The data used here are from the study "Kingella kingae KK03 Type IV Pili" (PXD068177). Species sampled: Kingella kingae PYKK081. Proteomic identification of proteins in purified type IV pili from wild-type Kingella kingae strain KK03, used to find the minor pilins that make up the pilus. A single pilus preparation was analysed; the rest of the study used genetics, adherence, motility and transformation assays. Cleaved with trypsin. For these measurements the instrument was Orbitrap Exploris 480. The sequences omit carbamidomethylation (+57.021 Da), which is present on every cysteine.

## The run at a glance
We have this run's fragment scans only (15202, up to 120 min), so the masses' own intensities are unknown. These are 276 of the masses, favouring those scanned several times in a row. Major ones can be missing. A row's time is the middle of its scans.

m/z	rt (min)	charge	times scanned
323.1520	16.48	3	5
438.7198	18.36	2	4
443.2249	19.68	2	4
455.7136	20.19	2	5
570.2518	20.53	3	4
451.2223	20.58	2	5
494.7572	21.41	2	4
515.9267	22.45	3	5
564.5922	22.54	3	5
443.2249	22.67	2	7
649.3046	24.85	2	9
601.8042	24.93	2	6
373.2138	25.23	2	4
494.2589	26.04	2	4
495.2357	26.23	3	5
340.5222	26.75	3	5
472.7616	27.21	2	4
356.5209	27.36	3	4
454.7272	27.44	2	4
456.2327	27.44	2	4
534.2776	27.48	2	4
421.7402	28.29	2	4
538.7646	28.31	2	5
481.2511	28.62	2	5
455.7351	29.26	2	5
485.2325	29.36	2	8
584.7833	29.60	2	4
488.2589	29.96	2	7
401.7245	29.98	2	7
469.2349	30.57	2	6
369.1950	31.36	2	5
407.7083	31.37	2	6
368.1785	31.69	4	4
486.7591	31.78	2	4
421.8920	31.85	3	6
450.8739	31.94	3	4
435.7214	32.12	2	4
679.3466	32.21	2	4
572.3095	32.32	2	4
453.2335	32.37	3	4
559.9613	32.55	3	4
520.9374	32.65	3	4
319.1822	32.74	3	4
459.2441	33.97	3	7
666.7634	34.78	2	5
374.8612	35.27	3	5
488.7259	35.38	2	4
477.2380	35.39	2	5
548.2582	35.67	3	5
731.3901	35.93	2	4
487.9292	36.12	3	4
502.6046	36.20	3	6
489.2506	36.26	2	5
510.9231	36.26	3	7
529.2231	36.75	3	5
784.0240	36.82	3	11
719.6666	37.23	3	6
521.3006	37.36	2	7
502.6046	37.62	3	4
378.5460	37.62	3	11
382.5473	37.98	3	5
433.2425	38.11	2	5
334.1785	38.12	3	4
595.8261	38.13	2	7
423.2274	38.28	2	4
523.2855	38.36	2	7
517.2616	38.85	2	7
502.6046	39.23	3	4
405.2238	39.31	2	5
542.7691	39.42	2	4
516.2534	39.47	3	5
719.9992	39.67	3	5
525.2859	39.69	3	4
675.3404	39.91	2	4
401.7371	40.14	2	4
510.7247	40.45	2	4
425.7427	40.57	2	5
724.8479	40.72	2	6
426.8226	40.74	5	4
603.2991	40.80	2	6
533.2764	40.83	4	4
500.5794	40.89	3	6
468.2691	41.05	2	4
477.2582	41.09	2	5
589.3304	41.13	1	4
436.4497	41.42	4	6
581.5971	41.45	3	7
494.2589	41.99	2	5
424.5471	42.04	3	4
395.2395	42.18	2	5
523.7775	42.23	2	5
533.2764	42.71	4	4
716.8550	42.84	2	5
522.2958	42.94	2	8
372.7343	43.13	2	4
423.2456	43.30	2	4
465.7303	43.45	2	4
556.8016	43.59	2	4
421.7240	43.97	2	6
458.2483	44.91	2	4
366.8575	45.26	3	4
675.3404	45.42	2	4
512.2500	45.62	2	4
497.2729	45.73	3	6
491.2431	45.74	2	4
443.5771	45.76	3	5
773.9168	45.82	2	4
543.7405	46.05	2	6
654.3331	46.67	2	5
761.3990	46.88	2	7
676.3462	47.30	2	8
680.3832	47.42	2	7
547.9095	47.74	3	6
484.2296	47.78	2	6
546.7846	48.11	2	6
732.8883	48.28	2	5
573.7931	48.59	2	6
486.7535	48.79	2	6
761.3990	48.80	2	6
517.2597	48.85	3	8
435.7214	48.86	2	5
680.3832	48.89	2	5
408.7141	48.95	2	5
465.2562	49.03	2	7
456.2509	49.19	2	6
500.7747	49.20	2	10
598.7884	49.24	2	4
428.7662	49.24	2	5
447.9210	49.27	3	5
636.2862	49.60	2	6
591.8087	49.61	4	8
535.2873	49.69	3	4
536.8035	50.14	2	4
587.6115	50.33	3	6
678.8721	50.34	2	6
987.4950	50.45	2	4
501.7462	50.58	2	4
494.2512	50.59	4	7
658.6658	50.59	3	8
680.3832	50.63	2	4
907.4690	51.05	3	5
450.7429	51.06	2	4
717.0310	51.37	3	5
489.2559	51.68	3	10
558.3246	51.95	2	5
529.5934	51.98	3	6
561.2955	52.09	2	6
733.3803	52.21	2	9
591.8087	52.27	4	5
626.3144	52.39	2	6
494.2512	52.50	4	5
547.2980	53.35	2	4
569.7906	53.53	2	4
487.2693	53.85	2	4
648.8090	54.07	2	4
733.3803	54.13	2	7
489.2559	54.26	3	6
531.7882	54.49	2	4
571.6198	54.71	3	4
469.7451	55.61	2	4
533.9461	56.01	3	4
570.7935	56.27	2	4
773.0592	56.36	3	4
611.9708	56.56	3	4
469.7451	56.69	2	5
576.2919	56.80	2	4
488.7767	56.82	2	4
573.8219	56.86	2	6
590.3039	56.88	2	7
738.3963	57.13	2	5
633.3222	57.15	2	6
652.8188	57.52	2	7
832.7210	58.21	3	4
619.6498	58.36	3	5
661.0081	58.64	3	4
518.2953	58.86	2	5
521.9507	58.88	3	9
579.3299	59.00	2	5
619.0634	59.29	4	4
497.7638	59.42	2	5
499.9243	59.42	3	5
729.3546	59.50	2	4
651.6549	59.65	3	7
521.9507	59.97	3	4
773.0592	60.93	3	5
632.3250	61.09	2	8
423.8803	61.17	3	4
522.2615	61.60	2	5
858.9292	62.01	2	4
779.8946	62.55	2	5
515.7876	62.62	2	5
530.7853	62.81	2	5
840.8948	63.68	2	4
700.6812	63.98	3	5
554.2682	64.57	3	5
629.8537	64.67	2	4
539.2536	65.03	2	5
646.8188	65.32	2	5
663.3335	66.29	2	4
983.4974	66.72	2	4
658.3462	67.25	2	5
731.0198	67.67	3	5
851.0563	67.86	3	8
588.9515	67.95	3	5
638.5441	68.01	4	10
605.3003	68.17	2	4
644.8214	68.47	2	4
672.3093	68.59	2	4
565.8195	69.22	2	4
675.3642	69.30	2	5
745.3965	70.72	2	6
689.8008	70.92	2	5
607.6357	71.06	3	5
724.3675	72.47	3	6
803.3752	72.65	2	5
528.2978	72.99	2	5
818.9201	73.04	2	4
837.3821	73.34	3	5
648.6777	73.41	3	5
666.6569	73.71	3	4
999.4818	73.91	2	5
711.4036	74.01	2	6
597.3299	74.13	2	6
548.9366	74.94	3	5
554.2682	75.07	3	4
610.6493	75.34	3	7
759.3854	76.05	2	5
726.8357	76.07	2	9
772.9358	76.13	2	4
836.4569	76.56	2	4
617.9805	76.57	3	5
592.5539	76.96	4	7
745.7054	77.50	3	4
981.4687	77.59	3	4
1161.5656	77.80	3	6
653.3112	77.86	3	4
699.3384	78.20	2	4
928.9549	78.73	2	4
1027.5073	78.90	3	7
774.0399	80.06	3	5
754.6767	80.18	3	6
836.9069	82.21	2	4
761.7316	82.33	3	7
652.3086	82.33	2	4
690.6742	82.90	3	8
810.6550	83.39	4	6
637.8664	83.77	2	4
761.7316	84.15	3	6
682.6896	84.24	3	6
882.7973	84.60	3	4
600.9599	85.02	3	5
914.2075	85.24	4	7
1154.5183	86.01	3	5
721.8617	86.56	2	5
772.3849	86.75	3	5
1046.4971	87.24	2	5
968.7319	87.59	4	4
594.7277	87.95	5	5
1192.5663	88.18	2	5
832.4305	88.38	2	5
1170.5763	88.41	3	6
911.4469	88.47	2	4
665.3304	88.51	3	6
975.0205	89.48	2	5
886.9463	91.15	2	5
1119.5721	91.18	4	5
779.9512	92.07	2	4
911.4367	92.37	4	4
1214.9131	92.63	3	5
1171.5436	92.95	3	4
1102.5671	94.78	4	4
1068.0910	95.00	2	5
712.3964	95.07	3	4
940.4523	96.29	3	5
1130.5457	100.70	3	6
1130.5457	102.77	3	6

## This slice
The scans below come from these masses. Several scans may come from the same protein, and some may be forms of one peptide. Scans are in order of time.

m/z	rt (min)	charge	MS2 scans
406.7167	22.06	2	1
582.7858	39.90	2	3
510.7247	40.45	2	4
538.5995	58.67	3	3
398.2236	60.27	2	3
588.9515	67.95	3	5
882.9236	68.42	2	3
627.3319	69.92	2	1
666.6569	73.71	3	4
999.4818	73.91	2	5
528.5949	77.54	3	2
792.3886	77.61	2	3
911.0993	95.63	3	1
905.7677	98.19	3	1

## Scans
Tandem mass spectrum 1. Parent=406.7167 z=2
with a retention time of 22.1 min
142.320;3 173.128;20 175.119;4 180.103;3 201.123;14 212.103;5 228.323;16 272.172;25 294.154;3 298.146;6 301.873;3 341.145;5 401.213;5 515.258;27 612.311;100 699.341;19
Best match: ISPNEPR [0.99]
From: PilC2 (pilC2, B6SE68)
Identified fragments:
612.311 → y5
515.258 → y4
272.172 → y2
173.128 → a2
699.341 → y6
201.123 → b2
298.146 → y5-17^2+
212.103 → internal PN
401.213 → y3
341.145 → internal PNE
175.119 → y1

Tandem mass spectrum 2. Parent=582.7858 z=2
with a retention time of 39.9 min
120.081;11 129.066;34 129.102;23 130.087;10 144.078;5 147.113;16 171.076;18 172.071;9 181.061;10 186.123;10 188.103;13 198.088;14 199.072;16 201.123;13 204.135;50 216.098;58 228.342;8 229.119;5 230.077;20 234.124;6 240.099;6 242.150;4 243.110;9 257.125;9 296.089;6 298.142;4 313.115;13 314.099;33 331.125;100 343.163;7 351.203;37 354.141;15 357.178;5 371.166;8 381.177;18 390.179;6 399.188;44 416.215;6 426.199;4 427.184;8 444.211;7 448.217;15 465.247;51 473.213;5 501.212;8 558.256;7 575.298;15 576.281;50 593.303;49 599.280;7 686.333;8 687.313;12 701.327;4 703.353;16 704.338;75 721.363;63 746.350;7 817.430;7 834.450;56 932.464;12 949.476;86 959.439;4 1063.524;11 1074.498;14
Best match: TNDLQQNFGK [0.99]
From: PilC2 (pilC2, B6SE68)
Identified fragments:
331.125 → b3
949.476 → y8
704.338 → y6-17
721.363 → y6
216.098 → b2
834.450 → y7
465.247 → y4
204.135 → y2
576.281 → y5-17
593.303 → y5
351.203 → y3
314.099 → b3-17
129.102 → y1-18
230.077 → internal ND
199.072 → b2-17
147.113 → y1
448.217 → y4-17
198.088 → b2-18
201.123 → internal DL-28
188.103 → a2
313.115 → b3-18
1063.524 → y9
120.081 → immonium F
186.123 → y2-18
130.087 → y1-17
243.110 → internal QN
257.125 → internal QQ
371.166 → internal QQN
427.184 → b4-17
817.430 → y7-17
444.211 → b4
343.163 → internal NDL
390.179 → internal QNF
416.215 → a4
229.119 → internal DL
357.178 → internal DLQ
426.199 → b4-18
242.150 → internal LQ

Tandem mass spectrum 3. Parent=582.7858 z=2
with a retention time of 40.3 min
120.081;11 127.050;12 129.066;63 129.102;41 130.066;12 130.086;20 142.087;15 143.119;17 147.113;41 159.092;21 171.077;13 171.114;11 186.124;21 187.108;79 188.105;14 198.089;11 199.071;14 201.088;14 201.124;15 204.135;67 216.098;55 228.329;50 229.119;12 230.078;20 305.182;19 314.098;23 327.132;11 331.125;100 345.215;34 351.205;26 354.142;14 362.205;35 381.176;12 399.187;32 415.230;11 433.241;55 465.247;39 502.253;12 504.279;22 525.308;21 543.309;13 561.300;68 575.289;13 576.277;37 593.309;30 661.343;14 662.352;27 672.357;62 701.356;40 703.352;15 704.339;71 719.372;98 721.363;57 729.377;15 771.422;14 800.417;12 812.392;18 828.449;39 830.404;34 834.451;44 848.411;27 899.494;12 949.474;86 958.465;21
The same precursor as scan 2 and at about the same time. Shared peaks include scan 2's y1, y2, y3, y4, y5, y6, y7 and y8.
Best match: TNDLQQNFGK [0.99]
From: PilC2 (pilC2, B6SE68)
Identified fragments:
331.125 → b3
949.474 → y8
187.108 → y2-17
704.339 → y6-17
204.135 → y2
721.363 → y6
216.098 → b2
834.451 → y7
129.102 → y1-18
147.113 → y1
465.247 → y4
576.277 → y5-17
593.309 → y5
351.205 → y3
314.098 → b3-17
186.124 → y2-18
230.078 → internal ND
130.086 → y1-17
201.124 → internal DL-28
188.105 → a2
199.071 → b2-17
229.119 → internal DL
198.089 → b2-18
120.081 → immonium F

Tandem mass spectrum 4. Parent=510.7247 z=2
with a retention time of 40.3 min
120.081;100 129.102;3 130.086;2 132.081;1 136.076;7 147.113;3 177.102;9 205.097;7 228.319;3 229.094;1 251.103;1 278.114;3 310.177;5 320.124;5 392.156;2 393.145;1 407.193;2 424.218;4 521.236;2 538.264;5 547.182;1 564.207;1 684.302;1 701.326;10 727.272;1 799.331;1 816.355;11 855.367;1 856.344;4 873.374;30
Best match: FGDYNNYK [0.99]
From: PilC2 (pilC2, B6SE68)
Identified fragments:
120.081 → immonium F
873.374 → y7
816.355 → y6
701.326 → y5
177.102 → a2
205.097 → b2
136.076 → immonium Y
538.264 → y4
310.177 → y2
320.124 → b3
424.218 → y3
856.344 → y7-17
129.102 → y1-18
147.113 → y1
278.114 → internal YN
521.236 → y4-17
407.193 → y3-17
130.086 → y1-17
392.156 → internal YNN
799.331 → y6-17
229.094 → internal NN
684.302 → y5-17
855.367 → y7-18

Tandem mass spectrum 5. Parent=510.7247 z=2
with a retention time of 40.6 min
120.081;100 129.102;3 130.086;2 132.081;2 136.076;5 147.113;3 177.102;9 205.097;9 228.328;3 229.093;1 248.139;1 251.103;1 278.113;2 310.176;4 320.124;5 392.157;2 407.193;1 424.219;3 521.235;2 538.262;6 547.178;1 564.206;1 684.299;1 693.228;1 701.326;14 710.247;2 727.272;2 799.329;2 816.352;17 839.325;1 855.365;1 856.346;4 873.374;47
Same precursor as scan 4 and at about the same time. Recurring here: that scan's b3, y1, y2, y3, y4, y5, y6 and y7.
Best match: FGDYNNYK [0.99]
From: PilC2 (pilC2, B6SE68)
Identified fragments:
120.081 → immonium F
873.374 → y7
816.352 → y6
701.326 → y5
177.102 → a2
205.097 → b2
538.262 → y4
136.076 → immonium Y
320.124 → b3
856.346 → y7-17
310.176 → y2
424.219 → y3
147.113 → y1
129.102 → y1-18
521.235 → y4-17
392.157 → internal YNN
799.329 → y6-17
278.113 → internal YN
130.086 → y1-17
684.299 → y5-17
407.193 → y3-17
229.093 → internal NN
855.365 → y7-18

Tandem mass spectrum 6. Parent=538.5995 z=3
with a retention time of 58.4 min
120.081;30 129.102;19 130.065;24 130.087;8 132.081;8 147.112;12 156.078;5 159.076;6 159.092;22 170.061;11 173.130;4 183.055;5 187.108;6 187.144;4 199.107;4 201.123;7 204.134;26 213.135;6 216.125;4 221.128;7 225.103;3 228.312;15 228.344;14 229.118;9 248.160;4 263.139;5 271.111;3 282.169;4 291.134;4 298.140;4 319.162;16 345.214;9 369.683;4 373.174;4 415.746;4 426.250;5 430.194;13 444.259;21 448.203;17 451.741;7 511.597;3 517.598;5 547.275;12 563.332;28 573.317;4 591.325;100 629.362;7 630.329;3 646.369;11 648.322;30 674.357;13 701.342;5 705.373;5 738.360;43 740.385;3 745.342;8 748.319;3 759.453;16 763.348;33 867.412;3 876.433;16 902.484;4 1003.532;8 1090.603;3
Best match: RLSSFM(+15.99)IDTVEDGK [0.99]
From: PilC2 (pilC2, B6SE68)
Identified fragments:
591.325 → b5
738.360 → b6
763.348 → y7
120.081 → immonium F
648.322 → y6
563.332 → a5
204.134 → y2
444.259 → b4
129.102 → y1-18
448.203 → y4
319.162 → y3
876.433 → y8
430.194 → y4-18
147.112 → y1
547.275 → y5
229.118 → internal ID
745.342 → y7-18
130.087 → y1-17
201.123 → internal LS
187.108 → y2-17
426.250 → b4-18
573.317 → b5-18
173.130 → internal LS-28
369.683 → b6^2+
373.174 → y7-18^2+

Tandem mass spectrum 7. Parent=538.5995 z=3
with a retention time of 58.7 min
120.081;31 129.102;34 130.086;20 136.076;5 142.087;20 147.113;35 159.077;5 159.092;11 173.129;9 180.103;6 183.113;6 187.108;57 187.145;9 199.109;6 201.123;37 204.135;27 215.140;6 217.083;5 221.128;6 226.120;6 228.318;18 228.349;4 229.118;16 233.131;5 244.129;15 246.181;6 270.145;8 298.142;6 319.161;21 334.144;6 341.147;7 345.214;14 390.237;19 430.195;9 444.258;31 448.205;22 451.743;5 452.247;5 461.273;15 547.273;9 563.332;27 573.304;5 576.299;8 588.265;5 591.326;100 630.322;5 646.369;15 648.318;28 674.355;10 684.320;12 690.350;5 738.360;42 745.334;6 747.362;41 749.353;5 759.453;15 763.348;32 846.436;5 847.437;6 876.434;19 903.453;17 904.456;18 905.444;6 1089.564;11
The same precursor as scan 6 and at about the same time. Recurring here: that scan's y1, y2, y3, y4, y5, y6, y7 and y8.
Best match: RLSSFM(+15.99)IDTVEDGK [0.99]
From: PilC2 (pilC2, B6SE68)
Identified fragments:
591.326 → b5
187.108 → y2-17
738.360 → b6
201.123 → internal LS
147.113 → y1
129.102 → y1-18
763.348 → y7
120.081 → immonium F
444.258 → b4
648.318 → y6
204.135 → y2
563.332 → a5
448.205 → y4
319.161 → y3
130.086 → y1-17
876.434 → y8
229.118 → internal ID
430.195 → y4-18
547.273 → y5
173.129 → internal LS-28
745.334 → y7-18
183.113 → internal LS-18
217.083 → internal DT

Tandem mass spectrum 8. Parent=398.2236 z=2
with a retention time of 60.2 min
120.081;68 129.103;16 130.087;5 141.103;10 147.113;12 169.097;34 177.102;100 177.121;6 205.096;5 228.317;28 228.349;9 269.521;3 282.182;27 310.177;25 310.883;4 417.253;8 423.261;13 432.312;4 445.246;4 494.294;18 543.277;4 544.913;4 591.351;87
Best match: GFPALYK [0.99]
From: PilC2 (pilC2, B6SE68)
Identified fragments:
177.102 → a2
591.351 → y5
120.081 → immonium F
169.097 → internal PA
282.182 → internal PAL
310.177 → y2
494.294 → y4
129.103 → y1-18
423.261 → y3
147.113 → y1
141.103 → internal PA-28
130.087 → y1-17
205.096 → b2
445.246 → internal PALY

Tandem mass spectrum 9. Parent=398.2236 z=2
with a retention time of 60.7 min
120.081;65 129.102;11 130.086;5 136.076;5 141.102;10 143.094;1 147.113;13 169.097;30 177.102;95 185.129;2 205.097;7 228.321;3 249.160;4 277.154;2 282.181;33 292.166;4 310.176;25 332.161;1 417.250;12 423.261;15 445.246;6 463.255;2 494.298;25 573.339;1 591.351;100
The same precursor as scan 8. The peaks in common include scan 8's b2, y1, y2, y3, y4 and y5.
Best match: GFPALYK [0.99]
From: PilC2 (pilC2, B6SE68)
Identified fragments:
591.351 → y5
177.102 → a2
120.081 → immonium F
282.181 → internal PAL
169.097 → internal PA
310.176 → y2
494.298 → y4
423.261 → y3
147.113 → y1
129.102 → y1-18
141.102 → internal PA-28
205.097 → b2
445.246 → internal PALY
136.076 → immonium Y
130.086 → y1-17
292.166 → y2-18
249.160 → internal LY-28
185.129 → internal AL
277.154 → internal LY

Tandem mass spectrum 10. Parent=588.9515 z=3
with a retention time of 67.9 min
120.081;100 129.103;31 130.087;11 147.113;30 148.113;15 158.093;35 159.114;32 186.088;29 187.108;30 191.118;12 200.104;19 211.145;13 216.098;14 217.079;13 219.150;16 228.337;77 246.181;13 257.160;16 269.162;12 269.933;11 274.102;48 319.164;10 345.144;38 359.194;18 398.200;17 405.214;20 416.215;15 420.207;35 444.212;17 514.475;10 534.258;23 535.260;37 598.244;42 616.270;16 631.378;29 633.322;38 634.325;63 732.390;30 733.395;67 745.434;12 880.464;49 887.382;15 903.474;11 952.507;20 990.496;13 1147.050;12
Best match: NAEETAAQAFVVNTGDK [0.90]
From: PilC2 (pilC2, B6SE68)
Identified fragments:
120.081 → immonium F
274.102 → internal TGD
598.244 → b6-18
633.322 → y6
420.207 → y4
158.093 → a2
129.103 → y1-18
147.113 → y1
732.390 → y7
186.088 → b2
534.258 → y5
130.087 → y1-17
319.164 → y3

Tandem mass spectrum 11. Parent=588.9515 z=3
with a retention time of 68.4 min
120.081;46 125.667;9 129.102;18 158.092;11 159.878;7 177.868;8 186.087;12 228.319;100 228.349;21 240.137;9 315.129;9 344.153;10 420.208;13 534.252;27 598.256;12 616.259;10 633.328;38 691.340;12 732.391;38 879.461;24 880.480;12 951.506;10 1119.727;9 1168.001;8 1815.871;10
Same precursor as scan 10 and at about the same time. The peaks in common include scan 10's b2, y4, y5, y6 and y7.
Best match: NAEETAAQAFVVNTGDK [0.99]
From: PilC2 (pilC2, B6SE68)
Identified fragments:
120.081 → immonium F
732.391 → y7
633.328 → y6
534.252 → y5
879.461 → y8
129.102 → y1-18
420.208 → y4
186.087 → b2
598.256 → b6-18
158.092 → a2
616.259 → b6
315.129 → b3

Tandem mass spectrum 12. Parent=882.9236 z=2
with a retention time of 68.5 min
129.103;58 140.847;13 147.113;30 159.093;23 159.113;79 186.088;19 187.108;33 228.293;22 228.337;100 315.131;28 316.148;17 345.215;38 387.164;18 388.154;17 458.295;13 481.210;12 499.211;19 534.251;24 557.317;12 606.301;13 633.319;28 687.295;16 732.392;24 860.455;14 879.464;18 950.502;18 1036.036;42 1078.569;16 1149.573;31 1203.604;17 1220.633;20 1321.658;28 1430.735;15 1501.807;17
The same neutral mass as scan 10, at another charge. Shared peaks include that scan's b2, y1, y5, y6 and y7.
Best match: NAEETAAQAFVVNTGDK [0.99]
From: PilC2 (pilC2, B6SE68)
Identified fragments:
129.103 → y1-18
1149.573 → y11
147.113 → y1
1321.658 → y13
315.131 → b3
633.319 → y6
534.251 → y5
732.392 → y7
1220.633 → y12
186.088 → b2
950.502 → y9
879.464 → y8
1203.604 → y12-17
687.295 → b7
1078.569 → y10

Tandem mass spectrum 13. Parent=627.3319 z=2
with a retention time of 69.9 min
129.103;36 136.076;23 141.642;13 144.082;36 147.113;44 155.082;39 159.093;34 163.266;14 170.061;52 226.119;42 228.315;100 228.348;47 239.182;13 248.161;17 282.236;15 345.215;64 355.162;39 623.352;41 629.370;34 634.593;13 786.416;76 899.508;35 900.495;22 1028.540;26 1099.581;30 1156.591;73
Best match: PGAELYYTALR [0.99]
From: PilC2 (pilC2, B6SE68)
Identified fragments:
786.416 → y6
226.119 → b3
623.352 → y5
355.162 → b4
155.082 → b2
899.508 → y7
1099.581 → y9
1028.540 → y8
136.076 → immonium Y

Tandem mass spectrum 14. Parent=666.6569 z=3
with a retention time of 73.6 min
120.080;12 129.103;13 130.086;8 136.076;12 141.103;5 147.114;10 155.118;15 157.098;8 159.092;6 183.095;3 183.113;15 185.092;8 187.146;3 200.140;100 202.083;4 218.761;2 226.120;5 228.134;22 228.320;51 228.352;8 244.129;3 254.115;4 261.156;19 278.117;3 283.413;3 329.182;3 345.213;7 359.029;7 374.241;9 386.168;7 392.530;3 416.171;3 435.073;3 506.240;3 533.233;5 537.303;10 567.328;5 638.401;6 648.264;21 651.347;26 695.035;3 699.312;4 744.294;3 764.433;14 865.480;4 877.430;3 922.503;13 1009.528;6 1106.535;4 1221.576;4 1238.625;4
Best match: NLPSSNFDNSGTINYLNK [0.99]
From: PilC2 (pilC2, B6SE68)
Identified fragments:
200.140 → a2
651.347 → y5
228.134 → b2
648.264 → internal PSSNFD
261.156 → y2
764.433 → y6
922.503 → y8
129.103 → y1-18
136.076 → immonium Y
120.080 → immonium F
147.114 → y1
537.303 → y4
374.241 → y3
157.098 → internal PS-28
185.092 → internal PS
130.086 → y1-17
386.168 → internal PSSN
1009.528 → y9
533.233 → internal PSSNF
202.083 → internal SN
1221.576 → y11-17
865.480 → y7
278.117 → internal NY
244.129 → y2-17
329.182 → internal TIN

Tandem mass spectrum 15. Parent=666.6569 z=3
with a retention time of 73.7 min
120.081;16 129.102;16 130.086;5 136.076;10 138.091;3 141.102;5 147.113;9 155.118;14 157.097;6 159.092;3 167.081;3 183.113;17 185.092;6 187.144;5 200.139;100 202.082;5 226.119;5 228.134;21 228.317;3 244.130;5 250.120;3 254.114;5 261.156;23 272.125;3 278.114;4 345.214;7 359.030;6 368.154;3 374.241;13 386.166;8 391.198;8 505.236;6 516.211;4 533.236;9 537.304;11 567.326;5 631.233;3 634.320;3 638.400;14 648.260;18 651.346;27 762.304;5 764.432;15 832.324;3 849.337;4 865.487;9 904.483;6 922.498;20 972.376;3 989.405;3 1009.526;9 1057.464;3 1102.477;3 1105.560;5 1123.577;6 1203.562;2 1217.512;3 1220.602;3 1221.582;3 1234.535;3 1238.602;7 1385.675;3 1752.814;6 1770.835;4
The same precursor as scan 14 and at about the same time. The peaks in common include scan 14's y1, y2, y3, y4, y5, y6, y8 and y9.
Best match: NLPSSNFDNSGTINYLNK [0.99]
From: PilC2 (pilC2, B6SE68)
Identified fragments:
200.139 → a2
651.346 → y5
261.156 → y2
228.134 → b2
922.498 → y8
648.260 → internal PSSNFD
120.081 → immonium F
129.102 → y1-18
764.432 → y6
374.241 → y3
537.304 → y4
136.076 → immonium Y
533.236 → internal PSSNF
1009.526 → y9
147.113 → y1
386.166 → internal PSSN
391.198 → internal INY
1238.602 → y11
185.092 → internal PS
904.483 → y8-18
157.097 → internal PS-28
1123.577 → y10
1752.814 → y16-18
244.130 → y2-17
1105.560 → y10-18
202.082 → internal SN
130.086 → y1-17
254.114 → internal PSS-18
278.114 → internal NY
1770.835 → y16
1221.582 → y11-17
1217.512 → b12-17
1220.602 → y11-18
1234.535 → b12
1385.675 → y12
167.081 → internal PS-18
634.320 → y5-17
272.125 → internal PSS
250.120 → internal NY-28

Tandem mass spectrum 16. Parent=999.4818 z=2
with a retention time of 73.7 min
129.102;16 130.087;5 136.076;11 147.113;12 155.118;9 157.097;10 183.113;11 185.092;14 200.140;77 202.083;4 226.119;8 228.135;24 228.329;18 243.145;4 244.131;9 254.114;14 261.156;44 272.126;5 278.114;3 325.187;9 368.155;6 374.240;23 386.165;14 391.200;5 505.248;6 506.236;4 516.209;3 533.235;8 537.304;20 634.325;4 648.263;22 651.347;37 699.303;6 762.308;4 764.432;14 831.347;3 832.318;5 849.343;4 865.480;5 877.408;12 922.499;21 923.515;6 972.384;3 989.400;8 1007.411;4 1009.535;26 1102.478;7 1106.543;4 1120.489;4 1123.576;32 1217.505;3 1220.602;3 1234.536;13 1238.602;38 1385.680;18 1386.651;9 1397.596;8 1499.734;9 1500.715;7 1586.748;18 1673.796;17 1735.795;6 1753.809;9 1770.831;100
The same neutral mass as scan 14, at another charge and at about the same time. The peaks in common include that scan's y2, y3, y4, y5, y6, y7, y8 and y9.
Best match: NLPSSNFDNSGTINYLNK [0.99]
From: PilC2 (pilC2, B6SE68)
Identified fragments:
1770.831 → y16
200.140 → a2
261.156 → y2
1238.602 → y11
651.347 → y5
1123.576 → y10
1009.535 → y9
228.135 → b2
374.240 → y3
648.263 → internal PSSNFD
922.499 → y8
537.304 → y4
1586.748 → y14
1385.680 → y12
129.102 → y1-18
185.092 → internal PS
254.114 → internal PSS-18
764.432 → y6
386.165 → internal PSSN
1234.536 → b12
147.113 → y1
877.408 → y16-17^2+
136.076 → immonium Y
157.097 → internal PS-28
325.187 → b3
1753.809 → y16-17
244.131 → y2-17
533.235 → internal PSSNF
130.087 → y1-17
865.480 → y7
272.126 → internal PSS
391.200 → internal INY
243.145 → y2-18
634.325 → y5-17
1106.543 → y10-17
202.083 → internal SN
278.114 → internal NY
1217.505 → b12-17
1220.602 → y11-18

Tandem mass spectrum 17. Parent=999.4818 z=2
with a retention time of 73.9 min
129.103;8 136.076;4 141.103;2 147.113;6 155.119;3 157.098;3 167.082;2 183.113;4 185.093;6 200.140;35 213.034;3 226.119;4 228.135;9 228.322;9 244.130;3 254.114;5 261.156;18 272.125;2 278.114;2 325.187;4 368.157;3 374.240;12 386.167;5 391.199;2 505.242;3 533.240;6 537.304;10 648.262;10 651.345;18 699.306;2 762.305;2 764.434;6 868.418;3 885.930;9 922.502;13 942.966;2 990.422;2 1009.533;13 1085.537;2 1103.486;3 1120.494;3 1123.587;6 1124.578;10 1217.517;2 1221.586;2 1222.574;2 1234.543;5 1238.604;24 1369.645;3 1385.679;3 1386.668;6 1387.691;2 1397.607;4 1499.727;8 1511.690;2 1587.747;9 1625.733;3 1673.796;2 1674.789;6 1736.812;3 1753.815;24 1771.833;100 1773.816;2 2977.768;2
The same precursor as scan 16 and at about the same time. Shared peaks include scan 16's y4, y5, y6, y8, y9, y10, y11 and y12.
Best match: NLPSSNFDNSGTINYLNK [0.99]
From: PilC2 (pilC2, B6SE68)
Identified fragments:
200.140 → a2
1753.815 → y16-17
1238.604 → y11
651.345 → y5
261.156 → y2
922.502 → y8
1009.533 → y9
374.240 → y3
648.262 → internal PSSNFD
537.304 → y4
228.135 → b2
885.930 → y16^2+
1499.727 → y13
129.103 → y1-18
533.240 → internal PSSNF
1123.587 → y10
764.434 → y6
147.113 → y1
185.093 → internal PS
386.167 → internal PSSN
254.114 → internal PSS-18
1234.543 → b12
136.076 → immonium Y
325.187 → b3
244.130 → y2-17
157.098 → internal PS-28
505.242 → internal NYLN
1385.679 → y12
272.125 → internal PSS
391.199 → internal INY
1221.586 → y11-17
167.082 → internal PS-18
1673.796 → y15
1217.517 → b12-17
278.114 → internal NY

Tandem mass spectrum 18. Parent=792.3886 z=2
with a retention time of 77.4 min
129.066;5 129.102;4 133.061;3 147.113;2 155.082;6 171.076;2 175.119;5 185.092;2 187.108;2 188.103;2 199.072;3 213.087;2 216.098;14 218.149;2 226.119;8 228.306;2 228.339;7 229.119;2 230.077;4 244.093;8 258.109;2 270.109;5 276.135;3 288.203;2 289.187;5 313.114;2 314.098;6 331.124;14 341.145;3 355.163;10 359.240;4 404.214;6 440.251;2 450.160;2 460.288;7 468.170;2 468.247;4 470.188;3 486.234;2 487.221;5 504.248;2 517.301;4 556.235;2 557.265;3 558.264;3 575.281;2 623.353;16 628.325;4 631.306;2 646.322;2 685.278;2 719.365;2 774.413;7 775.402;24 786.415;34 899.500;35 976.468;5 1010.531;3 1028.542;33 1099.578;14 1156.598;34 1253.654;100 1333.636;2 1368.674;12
Against scan 13, this peptide measures about 330.11 Da heavier. Shared peaks include that scan's y5, y6, y7, y8 and y9. Shifted by that mass: that scan's b3 to 556.235 (b6 here), b4 to 685.278 (b7 here).
Best match: TNDPGAELYYTALR [0.99]
From: PilC2 (pilC2, B6SE68)
Identified fragments:
1253.654 → y11
899.500 → y7
786.415 → y6
1156.598 → y10
1028.542 → y8
623.353 → y5
1099.578 → y9
331.124 → b3
216.098 → b2
1368.674 → y12
355.163 → internal PGAE
226.119 → internal PGA
460.288 → y4
155.082 → internal PG
314.098 → b3-17
175.119 → y1
129.066 → internal GA
270.109 → internal DPG
230.077 → internal ND
359.240 → y3
468.247 → internal PGAEL
199.072 → b2-17
341.145 → internal DPGA
1010.531 → y8-18
188.103 → a2
556.235 → b6
631.306 → internal PGAELY
258.109 → internal GAE
313.114 → b3-18
185.092 → internal DP-28
685.278 → b7
288.203 → y2
213.087 → internal DP
468.170 → b5-17

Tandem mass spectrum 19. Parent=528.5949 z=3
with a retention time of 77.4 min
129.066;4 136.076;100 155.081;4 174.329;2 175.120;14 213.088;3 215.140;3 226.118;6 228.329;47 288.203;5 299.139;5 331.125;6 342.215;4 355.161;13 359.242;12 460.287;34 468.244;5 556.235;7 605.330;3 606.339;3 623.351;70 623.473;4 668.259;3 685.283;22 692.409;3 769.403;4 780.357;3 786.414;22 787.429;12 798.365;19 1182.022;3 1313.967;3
The same neutral mass as scan 18, in a different charge state and at about the same time. Shared peaks include that scan's b6, b7, y1, y2, y3, y4, y5 and y6.
Best match: TNDPGAELYYTALR [0.99]
From: PilC2 (pilC2, B6SE68)
Identified fragments:
136.076 → immonium Y
623.351 → y5
460.287 → y4
685.283 → b7
786.414 → y6
798.365 → b8
175.120 → y1
355.161 → internal PGAE
359.242 → y3
556.235 → b6
331.125 → b3
226.118 → internal PGA
468.244 → internal PGAEL
288.203 → y2
155.081 → internal PG
129.066 → internal GA
342.215 → y3-17
780.357 → b8-18
668.259 → b7-17
213.088 → internal DP

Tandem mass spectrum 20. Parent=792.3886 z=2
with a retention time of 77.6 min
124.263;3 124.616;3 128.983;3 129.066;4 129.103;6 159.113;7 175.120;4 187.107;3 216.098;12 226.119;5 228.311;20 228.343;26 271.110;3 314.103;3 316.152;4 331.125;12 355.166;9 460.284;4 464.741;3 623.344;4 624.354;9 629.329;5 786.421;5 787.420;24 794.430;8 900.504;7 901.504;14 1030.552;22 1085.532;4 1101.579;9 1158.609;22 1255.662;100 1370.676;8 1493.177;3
The same precursor as scan 18 and at about the same time. Shared peaks include scan 18's b2, b3, y1, y4, y5 and y6.
Best match: TNDPGAELYYTALR [0.90]
From: PilC2 (pilC2, B6SE68)
Identified fragments:
331.125 → b3
216.098 → b2
786.421 → y6
623.344 → y5
175.120 → y1
460.284 → y4
314.103 → b3-17

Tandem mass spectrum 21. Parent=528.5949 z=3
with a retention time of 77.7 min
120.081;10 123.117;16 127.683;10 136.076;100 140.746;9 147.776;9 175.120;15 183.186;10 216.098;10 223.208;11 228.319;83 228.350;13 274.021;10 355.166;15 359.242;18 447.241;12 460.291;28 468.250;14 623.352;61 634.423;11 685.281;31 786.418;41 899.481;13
Same precursor as scan 19 and at about the same time. Recurring here: that scan's b7, y1, y3, y4, y5 and y6.
Best match: TNDPGAELYYTALR [0.99]
From: PilC2 (pilC2, B6SE68)
Identified fragments:
136.076 → immonium Y
623.352 → y5
786.418 → y6
685.281 → b7
460.291 → y4
359.242 → y3
175.120 → y1
468.250 → internal PGAEL
216.098 → b2

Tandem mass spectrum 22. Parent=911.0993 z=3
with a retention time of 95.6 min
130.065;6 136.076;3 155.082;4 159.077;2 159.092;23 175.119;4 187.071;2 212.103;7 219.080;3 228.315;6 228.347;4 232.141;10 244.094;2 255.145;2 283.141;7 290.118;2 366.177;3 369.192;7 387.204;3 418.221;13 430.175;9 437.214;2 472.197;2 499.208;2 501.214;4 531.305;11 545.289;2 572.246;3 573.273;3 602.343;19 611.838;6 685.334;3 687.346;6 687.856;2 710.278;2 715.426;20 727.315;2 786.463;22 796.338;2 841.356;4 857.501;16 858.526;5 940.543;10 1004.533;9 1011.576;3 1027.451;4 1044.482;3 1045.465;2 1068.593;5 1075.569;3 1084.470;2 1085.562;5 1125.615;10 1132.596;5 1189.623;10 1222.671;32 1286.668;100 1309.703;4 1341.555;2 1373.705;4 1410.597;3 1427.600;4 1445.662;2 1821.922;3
Best match: LSWWNGNWGADASPGGAM(+15.99)AALALWGR [0.99]
From: PilC2 (pilC2, B6SE68)
Identified fragments:
1286.668 → y13
1222.671 → y13-64
159.092 → immonium W
786.463 → y7
715.426 → y6
602.343 → y5
857.501 → y8
418.221 → y3
531.305 → y4
1189.623 → y12
1125.615 → y12-64
232.141 → y2
940.543 → y9-64
1004.533 → y9
430.175 → internal WGAD
369.192 → b3-18
283.141 → internal PGGA
212.103 → internal PGG
1068.593 → y11-64
1132.596 → y11
1309.703 → y14-64
501.214 → internal PGGAM(+15.99)A
1373.705 → y14
1027.451 → b8-17
841.356 → b7-17
175.119 → y1
155.082 → internal PG
1075.569 → y10
1011.576 → y10-64
219.080 → internal AM(+15.99)
1044.482 → b8
387.204 → b3
472.197 → internal WNGN
1341.555 → b12-17
1084.470 → b9-17
159.077 → internal AS
727.315 → b6-17
244.094 → internal GAD
290.118 → internal AM(+15.99)A
187.071 → internal AD

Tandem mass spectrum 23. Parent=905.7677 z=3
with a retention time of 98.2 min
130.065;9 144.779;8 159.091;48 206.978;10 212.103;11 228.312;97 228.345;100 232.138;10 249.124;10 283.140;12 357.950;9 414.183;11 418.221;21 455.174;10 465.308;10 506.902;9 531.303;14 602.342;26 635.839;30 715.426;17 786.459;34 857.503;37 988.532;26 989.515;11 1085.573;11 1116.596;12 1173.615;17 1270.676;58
Relative to scan 22, the neutral mass is about 15.99 Da lighter. Shared peaks include that scan's y2, y3, y4, y5, y6, y7 and y8. Moved by the same mass: scan 22's y9 to 988.532, y11 to 1116.596, y12 to 1173.615, y13 to 1270.676.
Best match: LSWWNGNWGADASPGGAMAALALWGR [0.90]
From: PilC2 (pilC2, B6SE68)
Identified fragments:
1270.676 → y13
159.091 → immonium W
857.503 → y8
786.459 → y7
635.839 → y13^2+
602.342 → y5
988.532 → y9
418.221 → y3
1173.615 → y12
715.426 → y6
531.303 → y4
1116.596 → y11
283.140 → internal PGGA
414.183 → internal PGGAM
212.103 → internal PGG
232.138 → y2

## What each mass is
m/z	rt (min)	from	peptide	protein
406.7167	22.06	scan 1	ISPNEPR	pilC2
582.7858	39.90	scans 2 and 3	TNDLQQNFGK	pilC2
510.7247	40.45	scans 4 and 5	FGDYNNYK	pilC2
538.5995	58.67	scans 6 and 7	RLSSFM(+15.99)IDTVEDGK	pilC2
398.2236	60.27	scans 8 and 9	GFPALYK	pilC2
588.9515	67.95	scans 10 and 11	NAEETAAQAFVVNTGDK	pilC2
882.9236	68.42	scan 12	NAEETAAQAFVVNTGDK	pilC2
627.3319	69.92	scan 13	PGAELYYTALR	pilC2
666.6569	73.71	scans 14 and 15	NLPSSNFDNSGTINYLNK	pilC2
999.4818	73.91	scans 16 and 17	NLPSSNFDNSGTINYLNK	pilC2
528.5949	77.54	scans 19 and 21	TNDPGAELYYTALR	pilC2
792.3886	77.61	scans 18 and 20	TNDPGAELYYTALR	pilC2
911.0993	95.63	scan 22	LSWWNGNWGADASPGGAM(+15.99)AALALWGR	pilC2
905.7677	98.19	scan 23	LSWWNGNWGADASPGGAMAALALWGR	pilC2

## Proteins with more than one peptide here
- Scans 1, 2, 3, 4, 5, 6, 7, 8, 9, 10, 11, 12, 13, 14, 15, 16, 17, 18, 19, 20, 21, 22 and 23: 10 peptides of PilC2 (pilC2, B6SE68). These scans cover residues 549-605, 611-617 and 710-766 of its 1502 residues.